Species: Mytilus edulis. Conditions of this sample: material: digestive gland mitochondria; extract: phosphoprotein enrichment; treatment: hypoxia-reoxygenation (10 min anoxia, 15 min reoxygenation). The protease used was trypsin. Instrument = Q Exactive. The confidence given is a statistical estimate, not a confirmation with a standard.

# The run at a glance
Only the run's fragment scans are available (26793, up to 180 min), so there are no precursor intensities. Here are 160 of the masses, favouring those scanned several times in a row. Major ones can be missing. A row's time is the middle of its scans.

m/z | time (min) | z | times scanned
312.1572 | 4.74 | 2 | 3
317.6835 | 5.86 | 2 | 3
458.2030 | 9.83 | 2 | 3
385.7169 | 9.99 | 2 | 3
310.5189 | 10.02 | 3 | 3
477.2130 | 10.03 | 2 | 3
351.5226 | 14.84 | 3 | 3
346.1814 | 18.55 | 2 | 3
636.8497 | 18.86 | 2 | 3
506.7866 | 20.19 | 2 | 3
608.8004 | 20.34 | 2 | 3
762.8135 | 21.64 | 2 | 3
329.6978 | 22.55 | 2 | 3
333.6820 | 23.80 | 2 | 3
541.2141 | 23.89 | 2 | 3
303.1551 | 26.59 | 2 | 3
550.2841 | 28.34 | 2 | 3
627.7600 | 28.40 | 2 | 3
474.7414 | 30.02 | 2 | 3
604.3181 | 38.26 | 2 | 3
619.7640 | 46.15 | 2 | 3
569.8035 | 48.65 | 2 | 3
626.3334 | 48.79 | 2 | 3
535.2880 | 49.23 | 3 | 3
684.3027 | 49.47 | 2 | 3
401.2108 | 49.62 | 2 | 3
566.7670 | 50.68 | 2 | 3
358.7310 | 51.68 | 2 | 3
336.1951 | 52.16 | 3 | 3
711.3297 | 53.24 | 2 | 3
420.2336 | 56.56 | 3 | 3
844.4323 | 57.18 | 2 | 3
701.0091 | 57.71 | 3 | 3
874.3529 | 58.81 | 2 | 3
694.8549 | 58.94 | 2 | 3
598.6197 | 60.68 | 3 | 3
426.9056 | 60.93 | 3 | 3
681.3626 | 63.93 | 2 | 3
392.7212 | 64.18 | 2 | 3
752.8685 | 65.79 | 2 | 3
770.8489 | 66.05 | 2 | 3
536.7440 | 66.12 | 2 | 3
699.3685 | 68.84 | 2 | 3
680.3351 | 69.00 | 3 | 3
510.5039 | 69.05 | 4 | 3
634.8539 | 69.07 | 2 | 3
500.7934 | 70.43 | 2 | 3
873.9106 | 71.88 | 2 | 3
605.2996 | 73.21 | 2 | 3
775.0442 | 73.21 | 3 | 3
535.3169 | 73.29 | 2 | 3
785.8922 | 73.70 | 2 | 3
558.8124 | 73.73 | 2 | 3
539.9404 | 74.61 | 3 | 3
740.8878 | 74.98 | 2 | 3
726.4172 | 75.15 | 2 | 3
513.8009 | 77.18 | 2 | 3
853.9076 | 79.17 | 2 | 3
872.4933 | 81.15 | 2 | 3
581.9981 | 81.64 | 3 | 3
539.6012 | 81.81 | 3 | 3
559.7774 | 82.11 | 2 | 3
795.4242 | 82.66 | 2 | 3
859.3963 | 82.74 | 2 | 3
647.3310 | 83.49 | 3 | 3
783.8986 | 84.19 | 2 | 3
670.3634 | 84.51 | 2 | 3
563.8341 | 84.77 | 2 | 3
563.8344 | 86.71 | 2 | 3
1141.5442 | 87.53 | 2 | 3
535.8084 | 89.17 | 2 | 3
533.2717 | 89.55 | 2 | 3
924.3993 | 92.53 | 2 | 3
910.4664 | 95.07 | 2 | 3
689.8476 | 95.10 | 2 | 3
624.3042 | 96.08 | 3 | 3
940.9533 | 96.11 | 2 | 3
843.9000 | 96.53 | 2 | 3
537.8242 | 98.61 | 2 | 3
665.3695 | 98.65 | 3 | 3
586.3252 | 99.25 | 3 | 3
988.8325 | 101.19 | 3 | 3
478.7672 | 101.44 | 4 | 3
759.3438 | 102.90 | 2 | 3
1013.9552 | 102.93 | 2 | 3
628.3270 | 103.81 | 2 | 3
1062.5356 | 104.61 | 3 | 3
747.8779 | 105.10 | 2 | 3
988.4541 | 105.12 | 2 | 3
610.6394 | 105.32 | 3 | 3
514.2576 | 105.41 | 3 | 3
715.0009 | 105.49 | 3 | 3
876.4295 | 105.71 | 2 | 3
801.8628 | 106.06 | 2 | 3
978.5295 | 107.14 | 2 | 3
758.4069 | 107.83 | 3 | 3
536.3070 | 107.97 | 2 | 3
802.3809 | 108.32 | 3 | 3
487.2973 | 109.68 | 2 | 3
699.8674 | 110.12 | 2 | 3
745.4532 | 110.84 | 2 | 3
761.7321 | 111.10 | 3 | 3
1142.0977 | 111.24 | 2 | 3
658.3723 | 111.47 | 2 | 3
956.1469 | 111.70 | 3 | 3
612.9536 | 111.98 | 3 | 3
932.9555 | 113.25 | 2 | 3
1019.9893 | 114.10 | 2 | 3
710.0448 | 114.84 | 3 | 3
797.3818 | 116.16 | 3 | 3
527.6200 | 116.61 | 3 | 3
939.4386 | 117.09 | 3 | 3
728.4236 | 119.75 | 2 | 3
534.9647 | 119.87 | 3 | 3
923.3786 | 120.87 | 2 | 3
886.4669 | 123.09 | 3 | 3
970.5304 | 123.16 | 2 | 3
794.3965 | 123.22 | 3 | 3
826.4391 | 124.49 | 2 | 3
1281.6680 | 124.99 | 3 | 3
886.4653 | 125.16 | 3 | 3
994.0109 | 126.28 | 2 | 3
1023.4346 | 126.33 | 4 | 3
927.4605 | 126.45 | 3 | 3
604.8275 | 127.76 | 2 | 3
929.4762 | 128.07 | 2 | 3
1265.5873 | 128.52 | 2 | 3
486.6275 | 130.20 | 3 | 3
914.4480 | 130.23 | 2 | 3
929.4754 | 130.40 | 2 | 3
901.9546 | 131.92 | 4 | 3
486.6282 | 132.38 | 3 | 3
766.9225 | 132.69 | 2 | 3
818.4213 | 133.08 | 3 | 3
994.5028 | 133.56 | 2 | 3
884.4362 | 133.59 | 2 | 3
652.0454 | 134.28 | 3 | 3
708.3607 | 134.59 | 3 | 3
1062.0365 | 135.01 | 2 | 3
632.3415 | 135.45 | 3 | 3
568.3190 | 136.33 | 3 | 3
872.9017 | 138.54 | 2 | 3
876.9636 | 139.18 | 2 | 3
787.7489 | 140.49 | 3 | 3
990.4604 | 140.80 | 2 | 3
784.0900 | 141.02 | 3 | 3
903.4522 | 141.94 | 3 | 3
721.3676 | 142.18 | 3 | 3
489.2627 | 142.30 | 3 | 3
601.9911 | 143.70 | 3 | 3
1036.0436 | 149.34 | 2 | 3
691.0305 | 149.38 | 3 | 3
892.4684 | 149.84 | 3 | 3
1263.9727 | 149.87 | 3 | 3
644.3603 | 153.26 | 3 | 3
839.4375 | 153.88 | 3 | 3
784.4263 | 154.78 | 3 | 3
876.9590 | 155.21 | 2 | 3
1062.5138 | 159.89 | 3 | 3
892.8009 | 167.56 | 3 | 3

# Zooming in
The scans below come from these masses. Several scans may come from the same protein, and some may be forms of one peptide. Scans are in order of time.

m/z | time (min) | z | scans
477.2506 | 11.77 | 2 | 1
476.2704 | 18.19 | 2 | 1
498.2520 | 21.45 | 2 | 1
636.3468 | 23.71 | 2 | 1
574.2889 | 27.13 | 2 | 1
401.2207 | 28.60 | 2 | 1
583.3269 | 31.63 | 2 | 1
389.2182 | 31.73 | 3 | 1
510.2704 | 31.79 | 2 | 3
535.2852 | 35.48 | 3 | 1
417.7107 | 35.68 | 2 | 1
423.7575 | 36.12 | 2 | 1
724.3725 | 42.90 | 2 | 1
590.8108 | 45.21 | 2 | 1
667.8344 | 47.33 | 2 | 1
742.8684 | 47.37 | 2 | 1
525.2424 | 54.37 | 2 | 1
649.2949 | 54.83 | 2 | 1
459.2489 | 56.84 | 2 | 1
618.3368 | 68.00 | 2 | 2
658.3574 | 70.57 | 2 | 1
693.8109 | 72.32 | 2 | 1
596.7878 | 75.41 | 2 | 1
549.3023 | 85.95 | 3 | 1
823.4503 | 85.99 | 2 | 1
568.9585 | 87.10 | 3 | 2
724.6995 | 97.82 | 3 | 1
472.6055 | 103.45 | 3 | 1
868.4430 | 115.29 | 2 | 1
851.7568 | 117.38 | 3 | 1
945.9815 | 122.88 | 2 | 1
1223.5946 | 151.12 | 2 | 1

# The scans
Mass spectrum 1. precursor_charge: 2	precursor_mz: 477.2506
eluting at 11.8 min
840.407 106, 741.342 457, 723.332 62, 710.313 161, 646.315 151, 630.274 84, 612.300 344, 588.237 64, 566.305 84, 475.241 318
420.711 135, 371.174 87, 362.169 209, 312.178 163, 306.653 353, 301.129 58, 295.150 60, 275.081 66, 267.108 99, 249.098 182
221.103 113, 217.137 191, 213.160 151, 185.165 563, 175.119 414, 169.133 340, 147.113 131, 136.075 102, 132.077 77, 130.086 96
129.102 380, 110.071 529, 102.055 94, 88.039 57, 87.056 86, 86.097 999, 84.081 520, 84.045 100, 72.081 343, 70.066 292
Best match: LVEHYHR - firm
Annotated peaks:
175.119  y1+ +R
312.178  y2+ +H
475.241  y3+ +Y
612.300  y4+ +H
306.653  y4++
741.342  y5+ +E
371.174  y5++
840.407  y6+ +V
420.711  y6++
213.160  b2+ +LV
295.150  y2-NH3+
723.332  y5-H2O+
362.169  y5-H2O++
185.165  a2+
249.098  int(EH-H2O)
267.108  int(EH)
301.129  int(HY)
72.081  immonium V
84.045  immonium E-H2O
86.097  immonium L/I
102.055  immonium E
110.071  immonium H
136.075  immonium Y

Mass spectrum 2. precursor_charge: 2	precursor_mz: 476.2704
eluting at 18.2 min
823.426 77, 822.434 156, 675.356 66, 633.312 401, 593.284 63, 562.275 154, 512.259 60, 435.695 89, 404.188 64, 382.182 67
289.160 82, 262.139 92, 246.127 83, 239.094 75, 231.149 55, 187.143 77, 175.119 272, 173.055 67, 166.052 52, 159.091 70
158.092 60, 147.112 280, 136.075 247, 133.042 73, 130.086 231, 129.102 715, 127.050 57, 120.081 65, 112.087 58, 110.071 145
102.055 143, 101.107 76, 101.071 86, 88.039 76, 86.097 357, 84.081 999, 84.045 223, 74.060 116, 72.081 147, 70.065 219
Best match: none found

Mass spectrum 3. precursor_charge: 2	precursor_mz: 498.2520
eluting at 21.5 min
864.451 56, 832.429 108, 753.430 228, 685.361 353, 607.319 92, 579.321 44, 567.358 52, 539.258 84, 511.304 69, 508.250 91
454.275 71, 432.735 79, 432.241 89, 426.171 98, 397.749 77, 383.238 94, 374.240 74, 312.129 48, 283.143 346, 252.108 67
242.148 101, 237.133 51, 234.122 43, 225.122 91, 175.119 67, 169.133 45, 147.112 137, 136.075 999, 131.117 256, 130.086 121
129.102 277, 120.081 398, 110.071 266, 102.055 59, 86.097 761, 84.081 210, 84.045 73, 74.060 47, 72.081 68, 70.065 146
Best match: YFSSHNLK - firm
Annotated peaks:
147.112  y1+ +K
374.240  y3+ +NL
685.361  y6+ +SSH
832.429  y7+ +F
129.102  y1-H2O+
130.086  y1-NH3+
283.143  a2+
252.108  int(HN)
312.129  int(SSH)
426.171  int(SSHN)
84.081  immonium K-NH3
86.097  immonium L/I
110.071  immonium H
120.081  immonium F
136.075  immonium Y

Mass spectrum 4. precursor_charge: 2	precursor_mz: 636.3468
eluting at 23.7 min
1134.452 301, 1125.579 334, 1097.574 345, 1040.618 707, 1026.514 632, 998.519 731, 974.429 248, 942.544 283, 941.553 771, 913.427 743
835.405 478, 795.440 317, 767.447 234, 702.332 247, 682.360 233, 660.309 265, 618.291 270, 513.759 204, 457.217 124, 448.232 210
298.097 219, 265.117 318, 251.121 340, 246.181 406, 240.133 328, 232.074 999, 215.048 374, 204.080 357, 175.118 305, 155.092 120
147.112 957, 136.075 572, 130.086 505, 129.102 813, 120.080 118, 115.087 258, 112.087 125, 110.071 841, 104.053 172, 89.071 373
Best match: AC[Carbamidomethyl]VTNRPNIVK - firm
Annotated peaks:
147.112  y1+ +K
246.181  y2+ +V
941.553  y8+
1040.618  y9+ +V
232.074  b2+ +AC[Carbamidomethyl]
702.332  b6+
913.427  b8+ +PN
457.217  b8++
1026.514  b9+ +I
513.759  b9++
1125.579  b10+ +V
129.102  y1-H2O+
130.086  y1-NH3+
204.080  a2+
998.519  a9+
112.087  immonium R-NH3

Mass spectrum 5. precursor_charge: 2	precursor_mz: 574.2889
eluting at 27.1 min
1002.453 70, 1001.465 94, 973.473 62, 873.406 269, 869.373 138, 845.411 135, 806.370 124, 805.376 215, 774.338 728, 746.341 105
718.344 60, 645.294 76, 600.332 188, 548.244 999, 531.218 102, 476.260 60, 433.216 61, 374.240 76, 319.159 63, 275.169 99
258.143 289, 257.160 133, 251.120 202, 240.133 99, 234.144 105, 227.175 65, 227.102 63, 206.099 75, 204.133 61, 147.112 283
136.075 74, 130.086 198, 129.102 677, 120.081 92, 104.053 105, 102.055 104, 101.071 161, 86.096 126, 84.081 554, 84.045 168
Best match: RFEDPEVQK - firm
Annotated peaks:
147.112  y1+ +K
275.169  y2+ +Q
374.240  y3+ +V
600.332  y5+ +PE
433.216  b3+ +RFE
548.244  b4+ +D
645.294  b5+ +P
774.338  b6+ +E
873.406  b7+ +V
1001.465  b8+ +Q
129.102  y1-H2O+
130.086  y1-NH3+
257.160  y2-H2O+
258.143  y2-NH3+
531.218  b4-NH3+
746.341  a6+
845.411  a7+
973.473  a8+
227.102  int(PE)
84.045  immonium E-H2O
84.081  immonium K-NH3
101.071  immonium Q
102.055  immonium E
120.081  immonium F

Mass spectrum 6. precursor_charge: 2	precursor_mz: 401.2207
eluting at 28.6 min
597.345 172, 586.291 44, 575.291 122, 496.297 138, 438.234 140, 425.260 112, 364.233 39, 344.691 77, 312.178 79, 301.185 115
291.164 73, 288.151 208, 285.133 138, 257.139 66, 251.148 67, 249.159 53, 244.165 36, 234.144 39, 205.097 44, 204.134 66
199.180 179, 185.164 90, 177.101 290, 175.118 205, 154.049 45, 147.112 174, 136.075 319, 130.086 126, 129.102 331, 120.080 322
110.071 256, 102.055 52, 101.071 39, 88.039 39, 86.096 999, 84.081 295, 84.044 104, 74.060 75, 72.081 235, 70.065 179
Best match: GFTALHR - firm
Annotated peaks:
175.118  y1+ +R
312.178  y2+ +H
425.260  y3+ +L
496.297  y4+ +A
597.345  y5+ +T
205.097  b2+ +GF
177.101  a2+
251.148  int(LH)
74.060  immonium T
86.096  immonium L/I
110.071  immonium H
120.080  immonium F

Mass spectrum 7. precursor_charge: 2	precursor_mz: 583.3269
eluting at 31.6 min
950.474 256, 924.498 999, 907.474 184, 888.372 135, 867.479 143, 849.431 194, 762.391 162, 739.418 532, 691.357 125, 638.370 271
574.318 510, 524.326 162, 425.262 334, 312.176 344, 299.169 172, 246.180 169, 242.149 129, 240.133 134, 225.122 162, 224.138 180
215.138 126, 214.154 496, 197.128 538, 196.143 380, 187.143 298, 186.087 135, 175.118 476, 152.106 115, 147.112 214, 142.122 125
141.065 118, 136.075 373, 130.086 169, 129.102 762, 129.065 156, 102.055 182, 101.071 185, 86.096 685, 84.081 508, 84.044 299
Best match: QLGQTNVLHR - firm
Annotated peaks:
175.118  y1+ +R
312.176  y2+ +H
425.262  y3+ +L
524.326  y4+ +V
638.370  y5+ +N
739.418  y6+ +T
867.479  y7+ +Q
924.498  y8+ +G
242.149  b2+ +QL
299.169  b3+ +G
907.474  y8-NH3+
224.138  b2-H2O+
225.122  b2-NH3+
101.071  a1+
214.154  a2+
574.318  p-H2O++
186.087  int(GQ)
84.044  immonium Q-NH3
86.096  immonium L/I

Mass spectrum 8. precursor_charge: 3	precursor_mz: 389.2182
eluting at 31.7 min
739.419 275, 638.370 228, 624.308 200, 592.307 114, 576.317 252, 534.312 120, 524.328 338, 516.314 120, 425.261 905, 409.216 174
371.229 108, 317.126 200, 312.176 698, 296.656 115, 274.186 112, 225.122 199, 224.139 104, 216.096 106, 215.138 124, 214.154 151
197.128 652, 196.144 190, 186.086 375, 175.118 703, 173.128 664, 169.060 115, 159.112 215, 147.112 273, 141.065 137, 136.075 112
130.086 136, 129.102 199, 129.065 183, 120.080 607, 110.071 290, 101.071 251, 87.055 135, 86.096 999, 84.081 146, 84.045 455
The same neutral mass as scan 7, at another charge and at about the same time. Recurring here: scan 7's y1+, y2+, y3+, y4+, y5+ and y6+.
Best match: QLGQTNVLHR - firm
Annotated peaks:
175.118  y1+ +R
312.176  y2+ +H
425.261  y3+ +L
524.328  y4+ +V
638.370  y5+ +N
739.419  y6+ +T
224.139  b2-H2O+
225.122  b2-NH3+
409.216  b4-H2O+
624.308  b6-H2O+
101.071  a1+
214.154  a2+
186.086  int(GQ)
216.096  int(TN)
84.045  immonium Q-NH3
86.096  immonium L/I
87.055  immonium N
110.071  immonium H

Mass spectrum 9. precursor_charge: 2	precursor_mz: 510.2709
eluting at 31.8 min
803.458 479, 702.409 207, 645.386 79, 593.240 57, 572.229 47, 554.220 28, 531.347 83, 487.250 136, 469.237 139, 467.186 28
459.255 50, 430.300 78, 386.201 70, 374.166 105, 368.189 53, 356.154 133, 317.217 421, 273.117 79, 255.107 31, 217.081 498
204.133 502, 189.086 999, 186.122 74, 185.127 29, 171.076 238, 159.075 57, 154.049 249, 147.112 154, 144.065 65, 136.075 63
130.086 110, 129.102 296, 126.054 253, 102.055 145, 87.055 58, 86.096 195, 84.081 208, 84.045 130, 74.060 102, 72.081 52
Best match: SETGNTLLGK - tentative; alternatively SETGNTILGK - tentative
These differ only by I and L, which have the same mass.
Annotated peaks (best match):
147.112  y1+ +K
204.133  y2+ +G
317.217  y3+ +L
430.300  y4+ +L
531.347  y5+ +T
645.386  y6+ +N
702.409  y7+ +G
803.458  y8+ +T
217.081  b2+ +SE
129.102  y1-H2O+
130.086  y1-NH3+
186.122  y2-H2O+
572.229  b6-H2O+
189.086  a2+
159.075  int(TG)
255.107  int(TGN-H2O)
273.117  int(TGN)
374.166  int(TGNT)
386.201  int(GNTL)
74.060  immonium T
84.045  immonium E-H2O
84.081  immonium K-NH3
86.096  immonium L/I
87.055  immonium N
102.055  immonium E

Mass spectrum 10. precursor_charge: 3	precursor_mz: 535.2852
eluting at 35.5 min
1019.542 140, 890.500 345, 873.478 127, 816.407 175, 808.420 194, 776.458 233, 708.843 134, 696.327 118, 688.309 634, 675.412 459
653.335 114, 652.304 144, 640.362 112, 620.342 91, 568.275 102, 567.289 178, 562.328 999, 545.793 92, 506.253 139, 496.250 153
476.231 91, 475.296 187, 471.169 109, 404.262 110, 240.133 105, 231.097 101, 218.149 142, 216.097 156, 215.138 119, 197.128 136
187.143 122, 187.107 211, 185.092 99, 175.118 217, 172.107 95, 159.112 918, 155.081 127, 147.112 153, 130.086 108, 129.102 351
Best match: QAVTNAENTLSATKR - firm
Annotated peaks:
175.118  y1+ +R
404.262  y3+ +TK
475.296  y4+ +A
562.328  y5+ +S
675.412  y6+ +L
776.458  y7+ +T
890.500  y8+ +N
1019.542  y9+ +E
545.793  y10++ +A
653.335  y12++ +TN
873.478  y8-NH3+
496.250  b5-H2O+
567.289  b6-H2O+
568.275  b6-NH3+
696.327  b7-H2O+
172.107  a2+
187.143  int(TL-CO)
197.128  int(TL-H2O)
215.138  int(TL)
216.097  int(TN)

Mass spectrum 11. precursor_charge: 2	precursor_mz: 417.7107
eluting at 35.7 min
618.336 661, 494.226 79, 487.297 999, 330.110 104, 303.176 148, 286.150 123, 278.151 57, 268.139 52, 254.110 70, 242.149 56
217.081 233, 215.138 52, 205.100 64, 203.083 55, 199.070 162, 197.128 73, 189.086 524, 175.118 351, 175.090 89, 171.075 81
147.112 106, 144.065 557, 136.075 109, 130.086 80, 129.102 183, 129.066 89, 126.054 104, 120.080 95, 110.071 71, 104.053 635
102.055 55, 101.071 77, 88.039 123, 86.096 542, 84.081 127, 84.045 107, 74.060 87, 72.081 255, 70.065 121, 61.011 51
Best match: DTMALQR - good
Annotated peaks:
175.118  y1+ +R
303.176  y2+ +Q
487.297  y4+ +AL
618.336  y5+ +M
217.081  b2+ +DT
286.150  y2-NH3+
199.070  b2-H2O+
330.110  b3-H2O+
88.039  a1+
189.086  a2+
175.090  int(MA-CO)
203.083  int(MA)
242.149  int(LQ)
74.060  immonium T
84.045  immonium Q-NH3
86.096  immonium L/I
101.071  immonium Q
104.053  immonium M

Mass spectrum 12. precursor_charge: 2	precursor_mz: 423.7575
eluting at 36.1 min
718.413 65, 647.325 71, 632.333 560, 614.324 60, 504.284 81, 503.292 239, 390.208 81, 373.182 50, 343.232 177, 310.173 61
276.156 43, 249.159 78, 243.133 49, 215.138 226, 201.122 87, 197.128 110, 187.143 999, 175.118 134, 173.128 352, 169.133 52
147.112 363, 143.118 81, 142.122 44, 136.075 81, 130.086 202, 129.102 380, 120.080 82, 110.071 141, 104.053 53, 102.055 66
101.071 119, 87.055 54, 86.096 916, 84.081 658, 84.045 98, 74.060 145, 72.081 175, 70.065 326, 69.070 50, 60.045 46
Best match: KFEVPVK - good
Annotated peaks:
147.112  y1+ +K
343.232  y3+ +PV
718.413  y6+ +FEV
504.284  b4+
129.102  y1-H2O+
130.086  y1-NH3+
70.065  immonium P
72.081  immonium V
84.045  immonium E-H2O
84.081  immonium K-NH3
102.055  immonium E
120.080  immonium F

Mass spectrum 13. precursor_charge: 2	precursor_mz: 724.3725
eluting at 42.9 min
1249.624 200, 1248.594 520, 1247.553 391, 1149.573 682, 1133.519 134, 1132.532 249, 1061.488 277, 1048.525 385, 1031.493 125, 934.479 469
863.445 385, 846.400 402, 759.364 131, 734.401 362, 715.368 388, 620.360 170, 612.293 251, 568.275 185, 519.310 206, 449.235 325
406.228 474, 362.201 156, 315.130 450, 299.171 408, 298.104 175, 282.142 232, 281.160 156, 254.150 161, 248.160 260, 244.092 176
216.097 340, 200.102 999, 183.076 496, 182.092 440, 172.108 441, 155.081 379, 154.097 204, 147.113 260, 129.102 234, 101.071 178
Against scan 10, this peptide measures about 156.10 Da lighter. Moved by the same mass: scan 10's y3+ to 248.160 (y2+ here), y5+ to 406.228 (y4+ here), y6+ to 519.310 (y5+ here), y7+ to 620.360 (y6+ here), y8+ to 734.401 (y7+ here).
Best match: QAVTNAENTLSATK - firm
Annotated peaks:
147.113  y1+ +K
248.160  y2+ +T
406.228  y4+ +SA
519.310  y5+ +L
620.360  y6+ +T
734.401  y7+ +N
863.445  y8+ +E
934.479  y9+ +A
1048.525  y10+ +N
1149.573  y11+ +T
200.102  b2+ +QA
299.171  b3+ +V
129.102  y1-H2O+
1031.493  y10-NH3+
182.092  b2-H2O+
183.076  b2-NH3+
281.160  b3-H2O+
282.142  b3-NH3+
568.275  b6-NH3+
101.071  a1+
172.108  a2+
715.368  p-H2O++
216.097  int(TN)
244.092  int(EN)
Likely interfering peptide: AQDASQSFYSSQK [z=2] - b3+ 315.130, y3+ 362.201, y4+ 449.235, y5+ 612.293, y6+ 759.364, y7+ 846.400, y9+ 1061.488, y11+ 1247.553

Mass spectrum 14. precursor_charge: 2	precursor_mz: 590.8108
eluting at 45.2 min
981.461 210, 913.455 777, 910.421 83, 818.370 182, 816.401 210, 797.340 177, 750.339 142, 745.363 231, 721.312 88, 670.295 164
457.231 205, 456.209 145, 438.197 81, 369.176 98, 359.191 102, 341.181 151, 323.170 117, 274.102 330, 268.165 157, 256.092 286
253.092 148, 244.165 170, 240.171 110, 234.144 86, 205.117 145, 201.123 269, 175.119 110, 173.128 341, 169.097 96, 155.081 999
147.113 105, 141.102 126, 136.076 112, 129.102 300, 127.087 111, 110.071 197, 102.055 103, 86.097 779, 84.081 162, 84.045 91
Best match: PGIPAGMGQQPK - firm
Annotated peaks:
147.113  y1+ +K
244.165  y2+ +P
745.363  y7+
816.401  y8+ +A
913.455  y9+ +P
457.231  y9++
155.081  b2+ +PG
268.165  b3+ +I
129.102  y1-H2O+
127.087  a2+
240.171  a3+
141.102  int(PA-CO)
169.097  int(PA)
84.045  immonium Q-NH3
84.081  immonium K-NH3
86.097  immonium L/I

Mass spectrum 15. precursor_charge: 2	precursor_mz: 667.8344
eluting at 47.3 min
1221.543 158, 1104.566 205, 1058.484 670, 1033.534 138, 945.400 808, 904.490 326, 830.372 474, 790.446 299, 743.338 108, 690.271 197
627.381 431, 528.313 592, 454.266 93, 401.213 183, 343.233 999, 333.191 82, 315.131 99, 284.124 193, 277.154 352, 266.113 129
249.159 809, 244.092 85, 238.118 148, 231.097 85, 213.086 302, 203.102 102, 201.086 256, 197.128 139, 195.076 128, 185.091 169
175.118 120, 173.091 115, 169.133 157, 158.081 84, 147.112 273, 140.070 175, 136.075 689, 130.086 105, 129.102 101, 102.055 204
Best match: ETAENYVGQPVK - firm
Annotated peaks:
147.112  y1+ +K
343.233  y3+ +PV
528.313  y5+ +GQ
627.381  y6+ +V
790.446  y7+ +Y
904.490  y8+ +N
1033.534  y9+ +E
1104.566  y10+ +A
231.097  b2+ +ET
129.102  y1-H2O+
130.086  y1-NH3+
454.266  y4-NH3+
213.086  b2-H2O+
284.124  b3-H2O+
690.271  b6-H2O+
102.055  a1+
203.102  a2+
169.133  int(PV-CO)
173.091  int(TA)
197.128  int(PV)
201.086  int(AE)
244.092  int(EN)
315.131  int(AEN)
136.075  immonium Y

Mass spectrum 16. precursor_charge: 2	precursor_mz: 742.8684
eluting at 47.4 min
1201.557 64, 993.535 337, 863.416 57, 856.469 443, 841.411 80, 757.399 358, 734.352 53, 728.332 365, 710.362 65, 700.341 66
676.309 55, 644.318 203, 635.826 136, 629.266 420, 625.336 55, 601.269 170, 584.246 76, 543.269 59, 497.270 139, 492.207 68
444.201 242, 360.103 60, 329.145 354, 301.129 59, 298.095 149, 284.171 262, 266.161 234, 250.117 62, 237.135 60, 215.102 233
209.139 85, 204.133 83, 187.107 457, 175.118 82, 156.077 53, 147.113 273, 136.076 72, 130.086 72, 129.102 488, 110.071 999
Best match: DVNYHVITVC[Carbamidomethyl]HK - firm
Annotated peaks:
147.113  y1+ +K
284.171  y2+ +H
444.201  y3+ +C[Carbamidomethyl]
543.269  y4+ +V
644.318  y5+ +T
757.399  y6+ +I
856.469  y7+ +V
993.535  y8+ +H
497.270  y8++
635.826  y10++ +NY
215.102  b2+ +DV
329.145  b3+ +N
492.207  b4+ +Y
629.266  b5+ +H
728.332  b6+ +V
841.411  b7+ +I
1201.557  b10+ +TVC[Carbamidomethyl]
129.102  y1-H2O+
130.086  y1-NH3+
266.161  y2-H2O+
187.107  a2+
601.269  a5+
700.341  a6+
734.352  p-NH3++
209.139  int(HV-CO)
237.135  int(HV)
298.095  int(C[Carbamidomethyl]H)
301.129  int(YH)
110.071  immonium H
136.076  immonium Y

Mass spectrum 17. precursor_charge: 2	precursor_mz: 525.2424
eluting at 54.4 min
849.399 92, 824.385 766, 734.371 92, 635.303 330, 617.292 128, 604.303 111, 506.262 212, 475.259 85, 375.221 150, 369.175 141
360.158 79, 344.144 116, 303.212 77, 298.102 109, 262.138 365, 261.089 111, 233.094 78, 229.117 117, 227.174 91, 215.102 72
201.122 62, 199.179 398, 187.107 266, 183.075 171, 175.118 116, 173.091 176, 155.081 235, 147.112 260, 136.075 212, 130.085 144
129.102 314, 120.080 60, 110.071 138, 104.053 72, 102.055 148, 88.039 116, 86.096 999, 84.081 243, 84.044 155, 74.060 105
Best match: EADVEMIDK - firm
Annotated peaks:
147.112  y1+ +K
262.138  y2+ +D
375.221  y3+ +I
506.262  y4+ +M
635.303  y5+ +E
734.371  y6+ +V
849.399  y7+ +D
129.102  y1-H2O+
130.085  y1-NH3+
617.292  y5-H2O+
183.075  b2-H2O+
298.102  b3-H2O+
102.055  a1+
173.091  a2+
187.107  int(DV-CO)
201.122  int(VE-CO)
215.102  int(DV)
229.117  int(VE)
233.094  int(EM-CO)
261.089  int(EM)
344.144  int(DVE)
360.158  int(VEM)
84.044  immonium E-H2O
84.081  immonium K-NH3
86.096  immonium L/I
88.039  immonium D
104.053  immonium M

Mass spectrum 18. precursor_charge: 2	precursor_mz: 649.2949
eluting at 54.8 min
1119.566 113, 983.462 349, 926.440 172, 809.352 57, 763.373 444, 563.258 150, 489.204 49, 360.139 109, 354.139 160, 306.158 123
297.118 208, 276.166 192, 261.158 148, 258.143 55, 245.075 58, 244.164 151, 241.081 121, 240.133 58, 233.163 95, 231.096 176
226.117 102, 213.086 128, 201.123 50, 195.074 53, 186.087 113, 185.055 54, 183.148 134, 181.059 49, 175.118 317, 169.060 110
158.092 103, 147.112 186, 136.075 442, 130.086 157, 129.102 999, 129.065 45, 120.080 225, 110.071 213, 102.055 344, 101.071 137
Best match: EGQGYISGAEMR - firm
Annotated peaks:
175.118  y1+ +R
306.158  y2+ +M
563.258  y5+ +GAE
763.373  y7+ +IS
926.440  y8+ +Y
983.462  y9+ +G
158.092  y1-NH3+
489.204  y4-NH3+
169.060  b2-H2O+
297.118  b3-H2O+
354.139  b4-H2O+
102.055  a1+
129.065  int(GA)
186.087  int(GQ)
201.123  int(IS)
240.133  int(ISG-H2O)
258.143  int(ISG)
101.071  immonium Q
136.075  immonium Y

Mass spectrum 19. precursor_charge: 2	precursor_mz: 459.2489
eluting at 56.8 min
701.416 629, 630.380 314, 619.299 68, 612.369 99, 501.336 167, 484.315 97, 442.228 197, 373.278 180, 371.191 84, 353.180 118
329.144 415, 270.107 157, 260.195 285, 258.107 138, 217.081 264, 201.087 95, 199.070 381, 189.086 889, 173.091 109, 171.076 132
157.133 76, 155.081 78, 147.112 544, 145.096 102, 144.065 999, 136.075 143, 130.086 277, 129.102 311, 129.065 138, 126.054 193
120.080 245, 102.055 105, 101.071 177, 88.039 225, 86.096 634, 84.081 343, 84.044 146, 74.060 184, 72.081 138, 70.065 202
Best match: DTAEQLLK - firm
Annotated peaks:
147.112  y1+ +K
260.195  y2+ +L
373.278  y3+ +L
501.336  y4+ +Q
630.380  y5+ +E
701.416  y6+ +A
217.081  b2+ +DT
129.102  y1-H2O+
130.086  y1-NH3+
484.315  y4-NH3+
612.369  y5-H2O+
199.070  b2-H2O+
270.107  b3-H2O+
88.039  a1+
189.086  a2+
145.096  int(TA-CO)
155.081  int(TA-H2O)
173.091  int(TA)
201.087  int(AE)
258.107  int(EQ)
329.144  int(AEQ)
353.180  int(EQL-H2O)
371.191  int(EQL)
442.228  int(AEQL)
74.060  immonium T
84.044  immonium E-H2O
84.081  immonium K-NH3
86.096  immonium L/I
101.071  immonium Q
102.055  immonium E

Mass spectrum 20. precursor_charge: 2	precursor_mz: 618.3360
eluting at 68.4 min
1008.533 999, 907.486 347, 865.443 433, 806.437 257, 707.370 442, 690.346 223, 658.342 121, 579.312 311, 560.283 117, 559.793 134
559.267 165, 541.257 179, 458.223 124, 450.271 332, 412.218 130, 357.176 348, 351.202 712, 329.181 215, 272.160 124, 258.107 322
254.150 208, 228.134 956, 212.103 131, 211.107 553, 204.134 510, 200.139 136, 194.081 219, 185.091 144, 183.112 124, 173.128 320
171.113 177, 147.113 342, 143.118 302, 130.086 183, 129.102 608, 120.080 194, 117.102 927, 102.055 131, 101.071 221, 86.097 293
Best match: VQTTVQEVFGK - firm
Annotated peaks:
147.113  y1+ +K
204.134  y2+ +G
351.202  y3+ +F
450.271  y4+ +V
579.312  y5+ +E
707.370  y6+ +Q
806.437  y7+ +V
907.486  y8+ +T
1008.533  y9+ +T
228.134  b2+ +VQ
329.181  b3+ +T
129.102  y1-H2O+
130.086  y1-NH3+
690.346  y6-NH3+
559.793  y10-H2O++
560.283  y10-NH3++
211.107  b2-NH3+
412.218  b4-H2O+
200.139  a2+
258.107  int(QE)
357.176  int(VQE)
458.223  int(TVQE)
101.071  immonium Q
102.055  immonium E
120.080  immonium F

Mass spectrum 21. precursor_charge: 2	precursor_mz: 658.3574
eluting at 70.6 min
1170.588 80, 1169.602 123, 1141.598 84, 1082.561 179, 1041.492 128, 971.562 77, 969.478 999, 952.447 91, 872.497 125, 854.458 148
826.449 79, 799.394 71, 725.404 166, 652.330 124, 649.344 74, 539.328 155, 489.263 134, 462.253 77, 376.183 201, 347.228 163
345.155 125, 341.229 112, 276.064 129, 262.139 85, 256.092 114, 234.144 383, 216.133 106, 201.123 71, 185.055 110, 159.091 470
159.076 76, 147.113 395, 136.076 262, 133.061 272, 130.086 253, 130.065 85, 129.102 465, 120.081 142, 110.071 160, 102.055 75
Best match: RLAPTWEDLSK - good
Annotated peaks:
147.113  y1+ +K
234.144  y2+ +S
347.228  y3+ +L
462.253  y4+ +D
341.229  b3+ +RLA
539.328  b5+ +PT
725.404  b6+ +W
854.458  b7+ +E
969.478  b8+ +D
1082.561  b9+ +L
1169.602  b10+ +S
129.102  y1-H2O+
130.086  y1-NH3+
216.133  y2-H2O+
1141.598  y10-H2O+
952.447  b8-NH3+
649.344  p-H2O++
201.123  int(LS)
102.055  immonium E
159.091  immonium W

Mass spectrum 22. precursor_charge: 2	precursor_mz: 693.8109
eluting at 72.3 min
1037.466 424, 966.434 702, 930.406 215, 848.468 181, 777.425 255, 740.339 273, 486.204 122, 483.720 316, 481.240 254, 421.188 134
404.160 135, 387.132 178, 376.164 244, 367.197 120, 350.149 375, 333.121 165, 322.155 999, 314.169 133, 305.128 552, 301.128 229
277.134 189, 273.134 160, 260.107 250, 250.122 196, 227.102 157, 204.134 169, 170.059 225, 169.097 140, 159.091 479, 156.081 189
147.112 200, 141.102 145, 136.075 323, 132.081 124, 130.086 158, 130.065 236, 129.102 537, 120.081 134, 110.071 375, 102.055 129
Best match: WYAPEC[Carbamidomethyl]VNYGK - firm
Annotated peaks:
147.112  y1+ +K
204.134  y2+ +G
367.197  y3+ +Y
481.240  y4+ +N
740.339  y6+ +C[Carbamidomethyl]V
966.434  y8+ +PE
483.720  y8++
1037.466  y9+ +A
350.149  b2+ +WY
421.188  b3+ +A
129.102  y1-H2O+
130.086  y1-NH3+
322.155  a2+
141.102  int(AP-CO)
169.097  int(AP)
227.102  int(PE)
260.107  int(C[Carbamidomethyl]V)
387.132  int(PEC[Carbamidomethyl])
486.204  int(PEC[Carbamidomethyl]V)
102.055  immonium E
136.075  immonium Y
159.091  immonium W

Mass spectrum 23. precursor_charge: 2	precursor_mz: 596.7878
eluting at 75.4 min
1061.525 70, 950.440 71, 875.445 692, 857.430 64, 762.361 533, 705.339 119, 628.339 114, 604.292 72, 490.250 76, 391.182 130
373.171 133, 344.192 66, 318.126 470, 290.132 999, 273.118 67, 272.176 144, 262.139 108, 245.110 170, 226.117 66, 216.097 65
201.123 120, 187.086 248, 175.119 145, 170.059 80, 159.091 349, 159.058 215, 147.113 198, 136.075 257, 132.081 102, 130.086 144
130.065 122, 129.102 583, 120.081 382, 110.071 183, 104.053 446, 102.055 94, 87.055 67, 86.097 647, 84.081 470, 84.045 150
Best match: MWLGTNVEDK - firm
Annotated peaks:
147.113  y1+ +K
262.139  y2+ +D
391.182  y3+ +E
490.250  y4+ +V
604.292  y5+ +N
705.339  y6+ +T
762.361  y7+ +G
875.445  y8+ +L
1061.525  y9+ +W
318.126  b2+ +MW
129.102  y1-H2O+
130.086  y1-NH3+
245.110  y2-NH3+
373.171  y3-H2O+
857.430  y8-H2O+
290.132  a2+
216.097  int(TN)
273.118  int(GTN)
84.045  immonium E-H2O
84.081  immonium K-NH3
86.097  immonium L/I
87.055  immonium N
102.055  immonium E
104.053  immonium M
159.091  immonium W

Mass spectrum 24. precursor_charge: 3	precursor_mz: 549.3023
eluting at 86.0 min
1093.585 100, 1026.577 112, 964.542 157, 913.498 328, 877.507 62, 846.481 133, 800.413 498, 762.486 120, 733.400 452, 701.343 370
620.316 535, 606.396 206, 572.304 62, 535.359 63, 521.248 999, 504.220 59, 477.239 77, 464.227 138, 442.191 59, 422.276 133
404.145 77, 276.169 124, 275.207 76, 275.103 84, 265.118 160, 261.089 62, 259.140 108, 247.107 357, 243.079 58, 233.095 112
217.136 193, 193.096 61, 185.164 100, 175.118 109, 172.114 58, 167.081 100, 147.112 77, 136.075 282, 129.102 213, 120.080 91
Best match: KSDIQEVILVGGMTR - firm
Annotated peaks:
175.118  y1+ +R
276.169  y2+ +T
464.227  y4+ +GM
521.248  y5+ +G
620.316  y6+ +V
733.400  y7+ +L
846.481  y8+ +I
572.304  b5+
701.343  b6+ +E
800.413  b7+ +V
913.498  b8+ +I
1026.577  b9+ +L
259.140  y2-NH3+
504.220  y5-NH3+
233.095  int(MT)
Likely interfering peptide: EYEMESDGVALFKK [z=3] - y1+ 147.112, y2+ 275.207, y3+ 422.276, y4+ 535.359, y5+ 606.396, y7+ 762.486, y8+ 877.507, y9+ 964.542, y10+ 1093.585

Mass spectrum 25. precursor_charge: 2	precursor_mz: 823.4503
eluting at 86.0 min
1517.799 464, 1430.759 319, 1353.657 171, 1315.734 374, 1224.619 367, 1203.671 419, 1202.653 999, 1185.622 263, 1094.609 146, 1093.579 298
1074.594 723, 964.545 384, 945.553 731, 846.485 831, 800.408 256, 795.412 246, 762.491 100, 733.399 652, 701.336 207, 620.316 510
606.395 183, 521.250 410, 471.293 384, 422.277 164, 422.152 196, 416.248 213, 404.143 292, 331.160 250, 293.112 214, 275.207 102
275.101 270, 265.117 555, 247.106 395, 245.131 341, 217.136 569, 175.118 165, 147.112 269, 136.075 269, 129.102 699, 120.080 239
Same neutral mass as scan 24, at another charge and at about the same time. Shared peaks include scan 24's b7+, y1+, y5+, y6+, y7+ and y8+.
Best match: KSDIQEVILVGGMTR - firm
Annotated peaks:
175.118  y1+ +R
521.250  y5+
620.316  y6+ +V
733.399  y7+ +L
846.485  y8+ +I
945.553  y9+ +V
1074.594  y10+ +E
1202.653  y11+ +Q
1315.734  y12+ +I
1430.759  y13+ +D
1517.799  y14+ +S
331.160  b3+ +KSD
800.408  b7+
1185.622  y11-NH3+
Likely interfering peptide: EYEMESDGVALFKK [z=2] - y1+ 147.112, y2+ 275.207, b2+ 293.112, b3+ 422.152, y3+ 422.277, y5+ 606.395, y9+ 964.545, y10+ 1093.579, y11+ 1224.619

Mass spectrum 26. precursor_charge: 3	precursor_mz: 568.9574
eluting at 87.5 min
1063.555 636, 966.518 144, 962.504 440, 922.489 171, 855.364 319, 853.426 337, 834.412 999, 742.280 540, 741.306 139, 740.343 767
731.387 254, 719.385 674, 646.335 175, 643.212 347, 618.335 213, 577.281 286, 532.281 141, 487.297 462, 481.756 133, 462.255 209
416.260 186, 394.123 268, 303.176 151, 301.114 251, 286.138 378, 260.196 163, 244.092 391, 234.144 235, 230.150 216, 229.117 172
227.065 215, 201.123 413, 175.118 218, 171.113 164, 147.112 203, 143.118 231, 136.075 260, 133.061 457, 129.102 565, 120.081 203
Relative to scan 11, the neutral mass is about 870.44 Da heavier. Recurring here: that scan's y1+, y2+, y4+ and y5+.
Best match: DQGIDITKDTMALQR - firm
Annotated peaks:
175.118  y1+ +R
303.176  y2+ +Q
416.260  y3+ +L
487.297  y4+ +A
618.335  y5+ +M
719.385  y6+ +T
834.412  y7+ +D
962.504  y8+ +K
481.756  y8++
1063.555  y9+ +T
532.281  y9++
646.335  y11++ +DI
731.387  y13++ +GI
244.092  b2+ +DQ
301.114  b3+ +G
227.065  b2-NH3+
143.118  int(GI-CO)
171.113  int(GI)
201.123  int(ID-CO)
229.117  int(ID)
230.150  int(TK)
286.138  int(GID)

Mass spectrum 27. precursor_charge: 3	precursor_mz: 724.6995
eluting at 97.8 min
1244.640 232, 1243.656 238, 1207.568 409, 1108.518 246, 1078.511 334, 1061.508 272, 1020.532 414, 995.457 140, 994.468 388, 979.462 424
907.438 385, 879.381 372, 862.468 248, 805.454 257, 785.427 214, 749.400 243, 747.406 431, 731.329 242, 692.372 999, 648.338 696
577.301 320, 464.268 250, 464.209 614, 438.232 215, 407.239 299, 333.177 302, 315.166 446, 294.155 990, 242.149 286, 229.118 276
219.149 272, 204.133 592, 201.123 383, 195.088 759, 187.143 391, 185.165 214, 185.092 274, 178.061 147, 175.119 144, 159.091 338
Best match: GHVIGIDLGTTNSC[Carbamidomethyl]VAIMEGK - firm
Annotated peaks:
204.133  y2+ +GK
333.177  y3+ +E
577.301  y5+ +IM
648.338  y6+ +A
747.406  y7+ +V
907.438  y8+ +C[Carbamidomethyl]
994.468  y9+ +S
1108.518  y10+ +N
195.088  b2+ +GH
294.155  b3+ +V
407.239  b4+ +I
464.268  b5+ +G
692.372  b7+ +ID
805.454  b8+ +L
862.468  b9+ +G
315.166  y3-H2O+
201.123  int(ID-CO)
229.118  int(ID)

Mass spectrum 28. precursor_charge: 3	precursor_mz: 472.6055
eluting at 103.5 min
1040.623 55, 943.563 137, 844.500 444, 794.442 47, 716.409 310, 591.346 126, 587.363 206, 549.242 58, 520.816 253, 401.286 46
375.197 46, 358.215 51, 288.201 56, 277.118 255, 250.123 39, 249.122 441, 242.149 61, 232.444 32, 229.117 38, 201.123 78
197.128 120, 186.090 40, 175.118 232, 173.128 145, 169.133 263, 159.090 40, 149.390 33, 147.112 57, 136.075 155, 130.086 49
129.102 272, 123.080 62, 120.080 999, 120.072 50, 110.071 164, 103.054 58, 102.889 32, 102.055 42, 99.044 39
Best match: FEVPVKEWIIR - firm
Annotated peaks:
175.118  y1+ +R
288.201  y2+ +I
401.286  y3+ +I
587.363  y4+ +W
716.409  y5+ +E
844.500  y6+ +K
943.563  y7+ +V
1040.623  y8+ +P
520.816  y8++
277.118  b2+ +FE
249.122  a2+
169.133  int(VP-CO)
197.128  int(VP)
201.123  int(EV-CO)
229.117  int(EV)
102.055  immonium E
120.080  immonium F
159.090  immonium W

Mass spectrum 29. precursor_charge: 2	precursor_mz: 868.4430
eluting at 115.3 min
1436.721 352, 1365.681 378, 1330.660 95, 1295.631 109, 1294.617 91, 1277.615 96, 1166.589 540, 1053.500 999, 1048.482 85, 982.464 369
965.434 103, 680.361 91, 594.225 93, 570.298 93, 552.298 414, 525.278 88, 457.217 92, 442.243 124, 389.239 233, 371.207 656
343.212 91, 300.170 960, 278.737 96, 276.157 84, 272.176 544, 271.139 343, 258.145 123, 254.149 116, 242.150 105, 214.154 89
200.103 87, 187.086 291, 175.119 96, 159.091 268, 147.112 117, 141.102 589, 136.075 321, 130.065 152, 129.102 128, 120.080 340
Best match: LWAAQIANGMQYLEK - firm
Annotated peaks:
147.112  y1+ +K
276.157  y2+ +E
389.239  y3+ +L
552.298  y4+ +Y
680.361  y5+ +Q
982.464  y8+ +NGM
1053.500  y9+ +A
1166.589  y10+ +I
1365.681  y12+ +AQ
1436.721  y13+ +A
300.170  b2+ +LW
371.207  b3+ +A
442.243  b4+ +A
570.298  b5+ +Q
129.102  y1-H2O+
258.145  y2-H2O+
965.434  y8-NH3+
1277.615  y11-NH3+
272.176  a2+
343.212  a3+
200.103  int(AQ)
214.154  int(QI-CO)
242.150  int(QI)
271.139  int(AAQ)
457.217  int(WAAQ)
136.075  immonium Y
159.091  immonium W

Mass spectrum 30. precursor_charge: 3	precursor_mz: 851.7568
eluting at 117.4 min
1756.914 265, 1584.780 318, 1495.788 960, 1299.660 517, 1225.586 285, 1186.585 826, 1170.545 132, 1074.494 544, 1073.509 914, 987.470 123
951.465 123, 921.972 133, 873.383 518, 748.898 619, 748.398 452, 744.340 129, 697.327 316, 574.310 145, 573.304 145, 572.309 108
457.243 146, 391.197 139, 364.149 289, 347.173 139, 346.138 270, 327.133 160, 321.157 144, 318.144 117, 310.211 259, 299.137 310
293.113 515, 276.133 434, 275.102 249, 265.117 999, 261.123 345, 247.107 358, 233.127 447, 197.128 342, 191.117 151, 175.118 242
Best match: unidentified

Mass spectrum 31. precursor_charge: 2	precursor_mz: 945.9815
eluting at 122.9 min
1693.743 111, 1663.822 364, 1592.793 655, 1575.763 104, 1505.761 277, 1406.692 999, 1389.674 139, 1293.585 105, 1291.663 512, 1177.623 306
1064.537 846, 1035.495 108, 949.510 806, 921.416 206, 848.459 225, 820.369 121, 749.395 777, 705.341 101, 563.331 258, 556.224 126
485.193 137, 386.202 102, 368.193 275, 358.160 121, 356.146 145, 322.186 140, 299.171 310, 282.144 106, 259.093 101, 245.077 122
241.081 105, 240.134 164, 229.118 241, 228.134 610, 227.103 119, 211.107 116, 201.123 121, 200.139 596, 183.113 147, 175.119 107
Best match: NLASVDNLDTVGEQIFR - firm
Annotated peaks:
175.119  y1+ +R
322.186  y2+ +F
563.331  y4+ +QI
749.395  y6+ +GE
848.459  y7+ +V
949.510  y8+ +T
1064.537  y9+ +D
1177.623  y10+ +L
1291.663  y11+ +N
1406.692  y12+ +D
1505.761  y13+ +V
1592.793  y14+ +S
1663.822  y15+ +A
228.134  b2+ +NL
299.171  b3+ +A
386.202  b4+ +S
1389.674  y12-NH3+
1575.763  y14-NH3+
211.107  b2-NH3+
282.144  b3-NH3+
368.193  b4-H2O+
200.139  a2+
183.113  int(TV-H2O)
201.123  int(TV)
229.118  int(LD)

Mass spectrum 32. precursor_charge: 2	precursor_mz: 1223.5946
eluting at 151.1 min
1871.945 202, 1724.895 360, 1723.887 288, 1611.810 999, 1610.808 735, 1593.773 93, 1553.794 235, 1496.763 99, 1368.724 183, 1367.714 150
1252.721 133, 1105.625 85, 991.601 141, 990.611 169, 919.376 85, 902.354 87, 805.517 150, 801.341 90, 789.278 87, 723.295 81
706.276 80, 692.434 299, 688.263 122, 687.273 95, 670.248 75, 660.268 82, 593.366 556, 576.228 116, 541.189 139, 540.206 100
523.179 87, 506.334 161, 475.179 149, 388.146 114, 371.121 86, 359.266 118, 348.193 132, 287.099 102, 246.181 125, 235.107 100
Best match: STNGDTFLGGEDFDNALVSFLVK - firm
Annotated peaks:
246.181  y2+ +VK
359.266  y3+ +L
506.334  y4+ +F
593.366  y5+ +S
692.434  y6+ +V
805.517  y7+ +L
1105.625  y10+ +DNA
1367.714  y12+ +DF
1496.763  y13+ +E
1553.794  y14+ +G
1610.808  y15+ +G
1723.887  y16+ +L
475.179  b5+
576.228  b6+ +T
723.295  b7+ +F
1593.773  y15-NH3+
235.107  int(SF)
287.099  int(NGD)
348.193  int(SFL)
388.146  int(TNGD)
1368.724  y12+ 13C
1611.810  y15+ 13C
1724.895  y16+ 13C

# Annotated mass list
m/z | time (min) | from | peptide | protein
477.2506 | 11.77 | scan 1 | LVEHYHR | Tyrosine-protein kinase (A0A8S3SQZ9)
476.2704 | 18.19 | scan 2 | unknown | -
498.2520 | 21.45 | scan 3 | YFSSHNLK | Constitutive coactivator of PPAR-gamma-like protein 1,Constitutive coactivator of PPAR-gamma-like protein 2 (A0A8S3VKE3)
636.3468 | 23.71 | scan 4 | AC[Carbamidomethyl]VTNRPNIVK | Tyrosine-protein kinase (A0A8S3SQZ9)
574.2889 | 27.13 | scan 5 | RFEDPEVQK | DnaK (A0A8S3T4L3)
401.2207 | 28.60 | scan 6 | GFTALHR | Tyrosine-protein kinase (A0A8S3SQZ9)
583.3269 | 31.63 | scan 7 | QLGQTNVLHR | Tyrosine-protein kinase (A0A8S3SQZ9)
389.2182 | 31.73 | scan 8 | QLGQTNVLHR | Tyrosine-protein kinase (A0A8S3SQZ9)
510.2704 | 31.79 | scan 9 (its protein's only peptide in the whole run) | SETGNTLLGK (I or L uncertain) | GTPase IMAP family member 4 (A0A8S3QF01) (rests on one peptide)
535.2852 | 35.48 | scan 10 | QAVTNAENTLSATKR | DnaK (A0A8S3T4L3)
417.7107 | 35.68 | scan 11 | DTMALQR | DnaK (A0A8S3T4L3)
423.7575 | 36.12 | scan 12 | KFEVPVK | Constitutive coactivator of PPAR-gamma-like protein 1,Constitutive coactivator of PPAR-gamma-like protein 2 (A0A8S3VKE3)
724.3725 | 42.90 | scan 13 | QAVTNAENTLSATK | DnaK (A0A8S3T4L3)
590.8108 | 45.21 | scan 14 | PGIPAGMGQQPK | Constitutive coactivator of PPAR-gamma-like protein 1,Constitutive coactivator of PPAR-gamma-like protein 2 (A0A8S3VKE3)
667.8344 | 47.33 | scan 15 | ETAENYVGQPVK | DnaK (A0A8S3T4L3)
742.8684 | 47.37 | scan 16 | DVNYHVITVC[Carbamidomethyl]HK | Tyrosine-protein kinase (A0A8S3SQZ9)
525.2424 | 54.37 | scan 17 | EADVEMIDK | Tyrosine-protein kinase (A0A8S3SQZ9)
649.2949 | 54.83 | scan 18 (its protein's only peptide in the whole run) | EGQGYISGAEMR | MYL6 (A0A8S3RD45) (rests on one peptide)
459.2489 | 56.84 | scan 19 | DTAEQLLK | Tyrosine-protein kinase (A0A8S3SQZ9)
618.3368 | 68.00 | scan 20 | VQTTVQEVFGK | DnaK (A0A8S3T4L3)
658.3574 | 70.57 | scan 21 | RLAPTWEDLSK | TXNDC5 (A0A8S3VG93)
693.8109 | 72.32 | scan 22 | WYAPEC[Carbamidomethyl]VNYGK | Tyrosine-protein kinase (A0A8S3SQZ9)
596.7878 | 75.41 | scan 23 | MWLGTNVEDK | Constitutive coactivator of PPAR-gamma-like protein 1,Constitutive coactivator of PPAR-gamma-like protein 2 (A0A8S3VKE3)
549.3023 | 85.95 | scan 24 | KSDIQEVILVGGMTR | DnaK (A0A8S3T4L3)
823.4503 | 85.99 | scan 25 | KSDIQEVILVGGMTR | DnaK (A0A8S3T4L3)
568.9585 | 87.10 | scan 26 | DQGIDITKDTMALQR | DnaK (A0A8S3T4L3)
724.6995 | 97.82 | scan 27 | GHVIGIDLGTTNSC[Carbamidomethyl]VAIMEGK | DnaK (A0A8S3T4L3)
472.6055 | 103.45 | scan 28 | FEVPVKEWIIR | Constitutive coactivator of PPAR-gamma-like protein 1,Constitutive coactivator of PPAR-gamma-like protein 2 (A0A8S3VKE3)
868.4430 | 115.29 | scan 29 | LWAAQIANGMQYLEK | Tyrosine-protein kinase (A0A8S3SQZ9)
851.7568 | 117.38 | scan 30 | unknown | -
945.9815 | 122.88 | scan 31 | NLASVDNLDTVGEQIFR | Constitutive coactivator of PPAR-gamma-like protein 1,Constitutive coactivator of PPAR-gamma-like protein 2 (A0A8S3VKE3)
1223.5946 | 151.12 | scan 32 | STNGDTFLGGEDFDNALVSFLVK | DnaK (A0A8S3T4L3)

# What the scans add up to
- Scans 1, 4, 6, 7, 8, 16, 17, 19, 22 and 29: 9 peptides of Tyrosine-protein kinase (MEDL_33997, A0A8S3SQZ9). These scans cover residues 59-66, 157-166, 218-226, 228-245, 362-373, 406-412, 631-645 and 696-706 of its 809 residues.
- Scans 3, 12, 14, 23, 28 and 31: 6 peptides of Constitutive coactivator of PPAR-gamma-like protein 1,Constitutive coactivator of PPAR-gamma-like protein 2 (MEDL_65602, A0A8S3VKE3). These scans cover residues 197-204, 285-301, 543-554, 580-589 and 834-845 of its 1119 residues.
- Scans 5, 10, 11, 13, 15, 20, 24, 25, 26, 27 and 32: 10 peptides of DnaK (MEDL_37204, A0A8S3T4L3). These scans cover residues 51-71, 106-120, 125-133, 174-185, 264-286, 291-305, 375-389 and 393-403 of its 697 residues.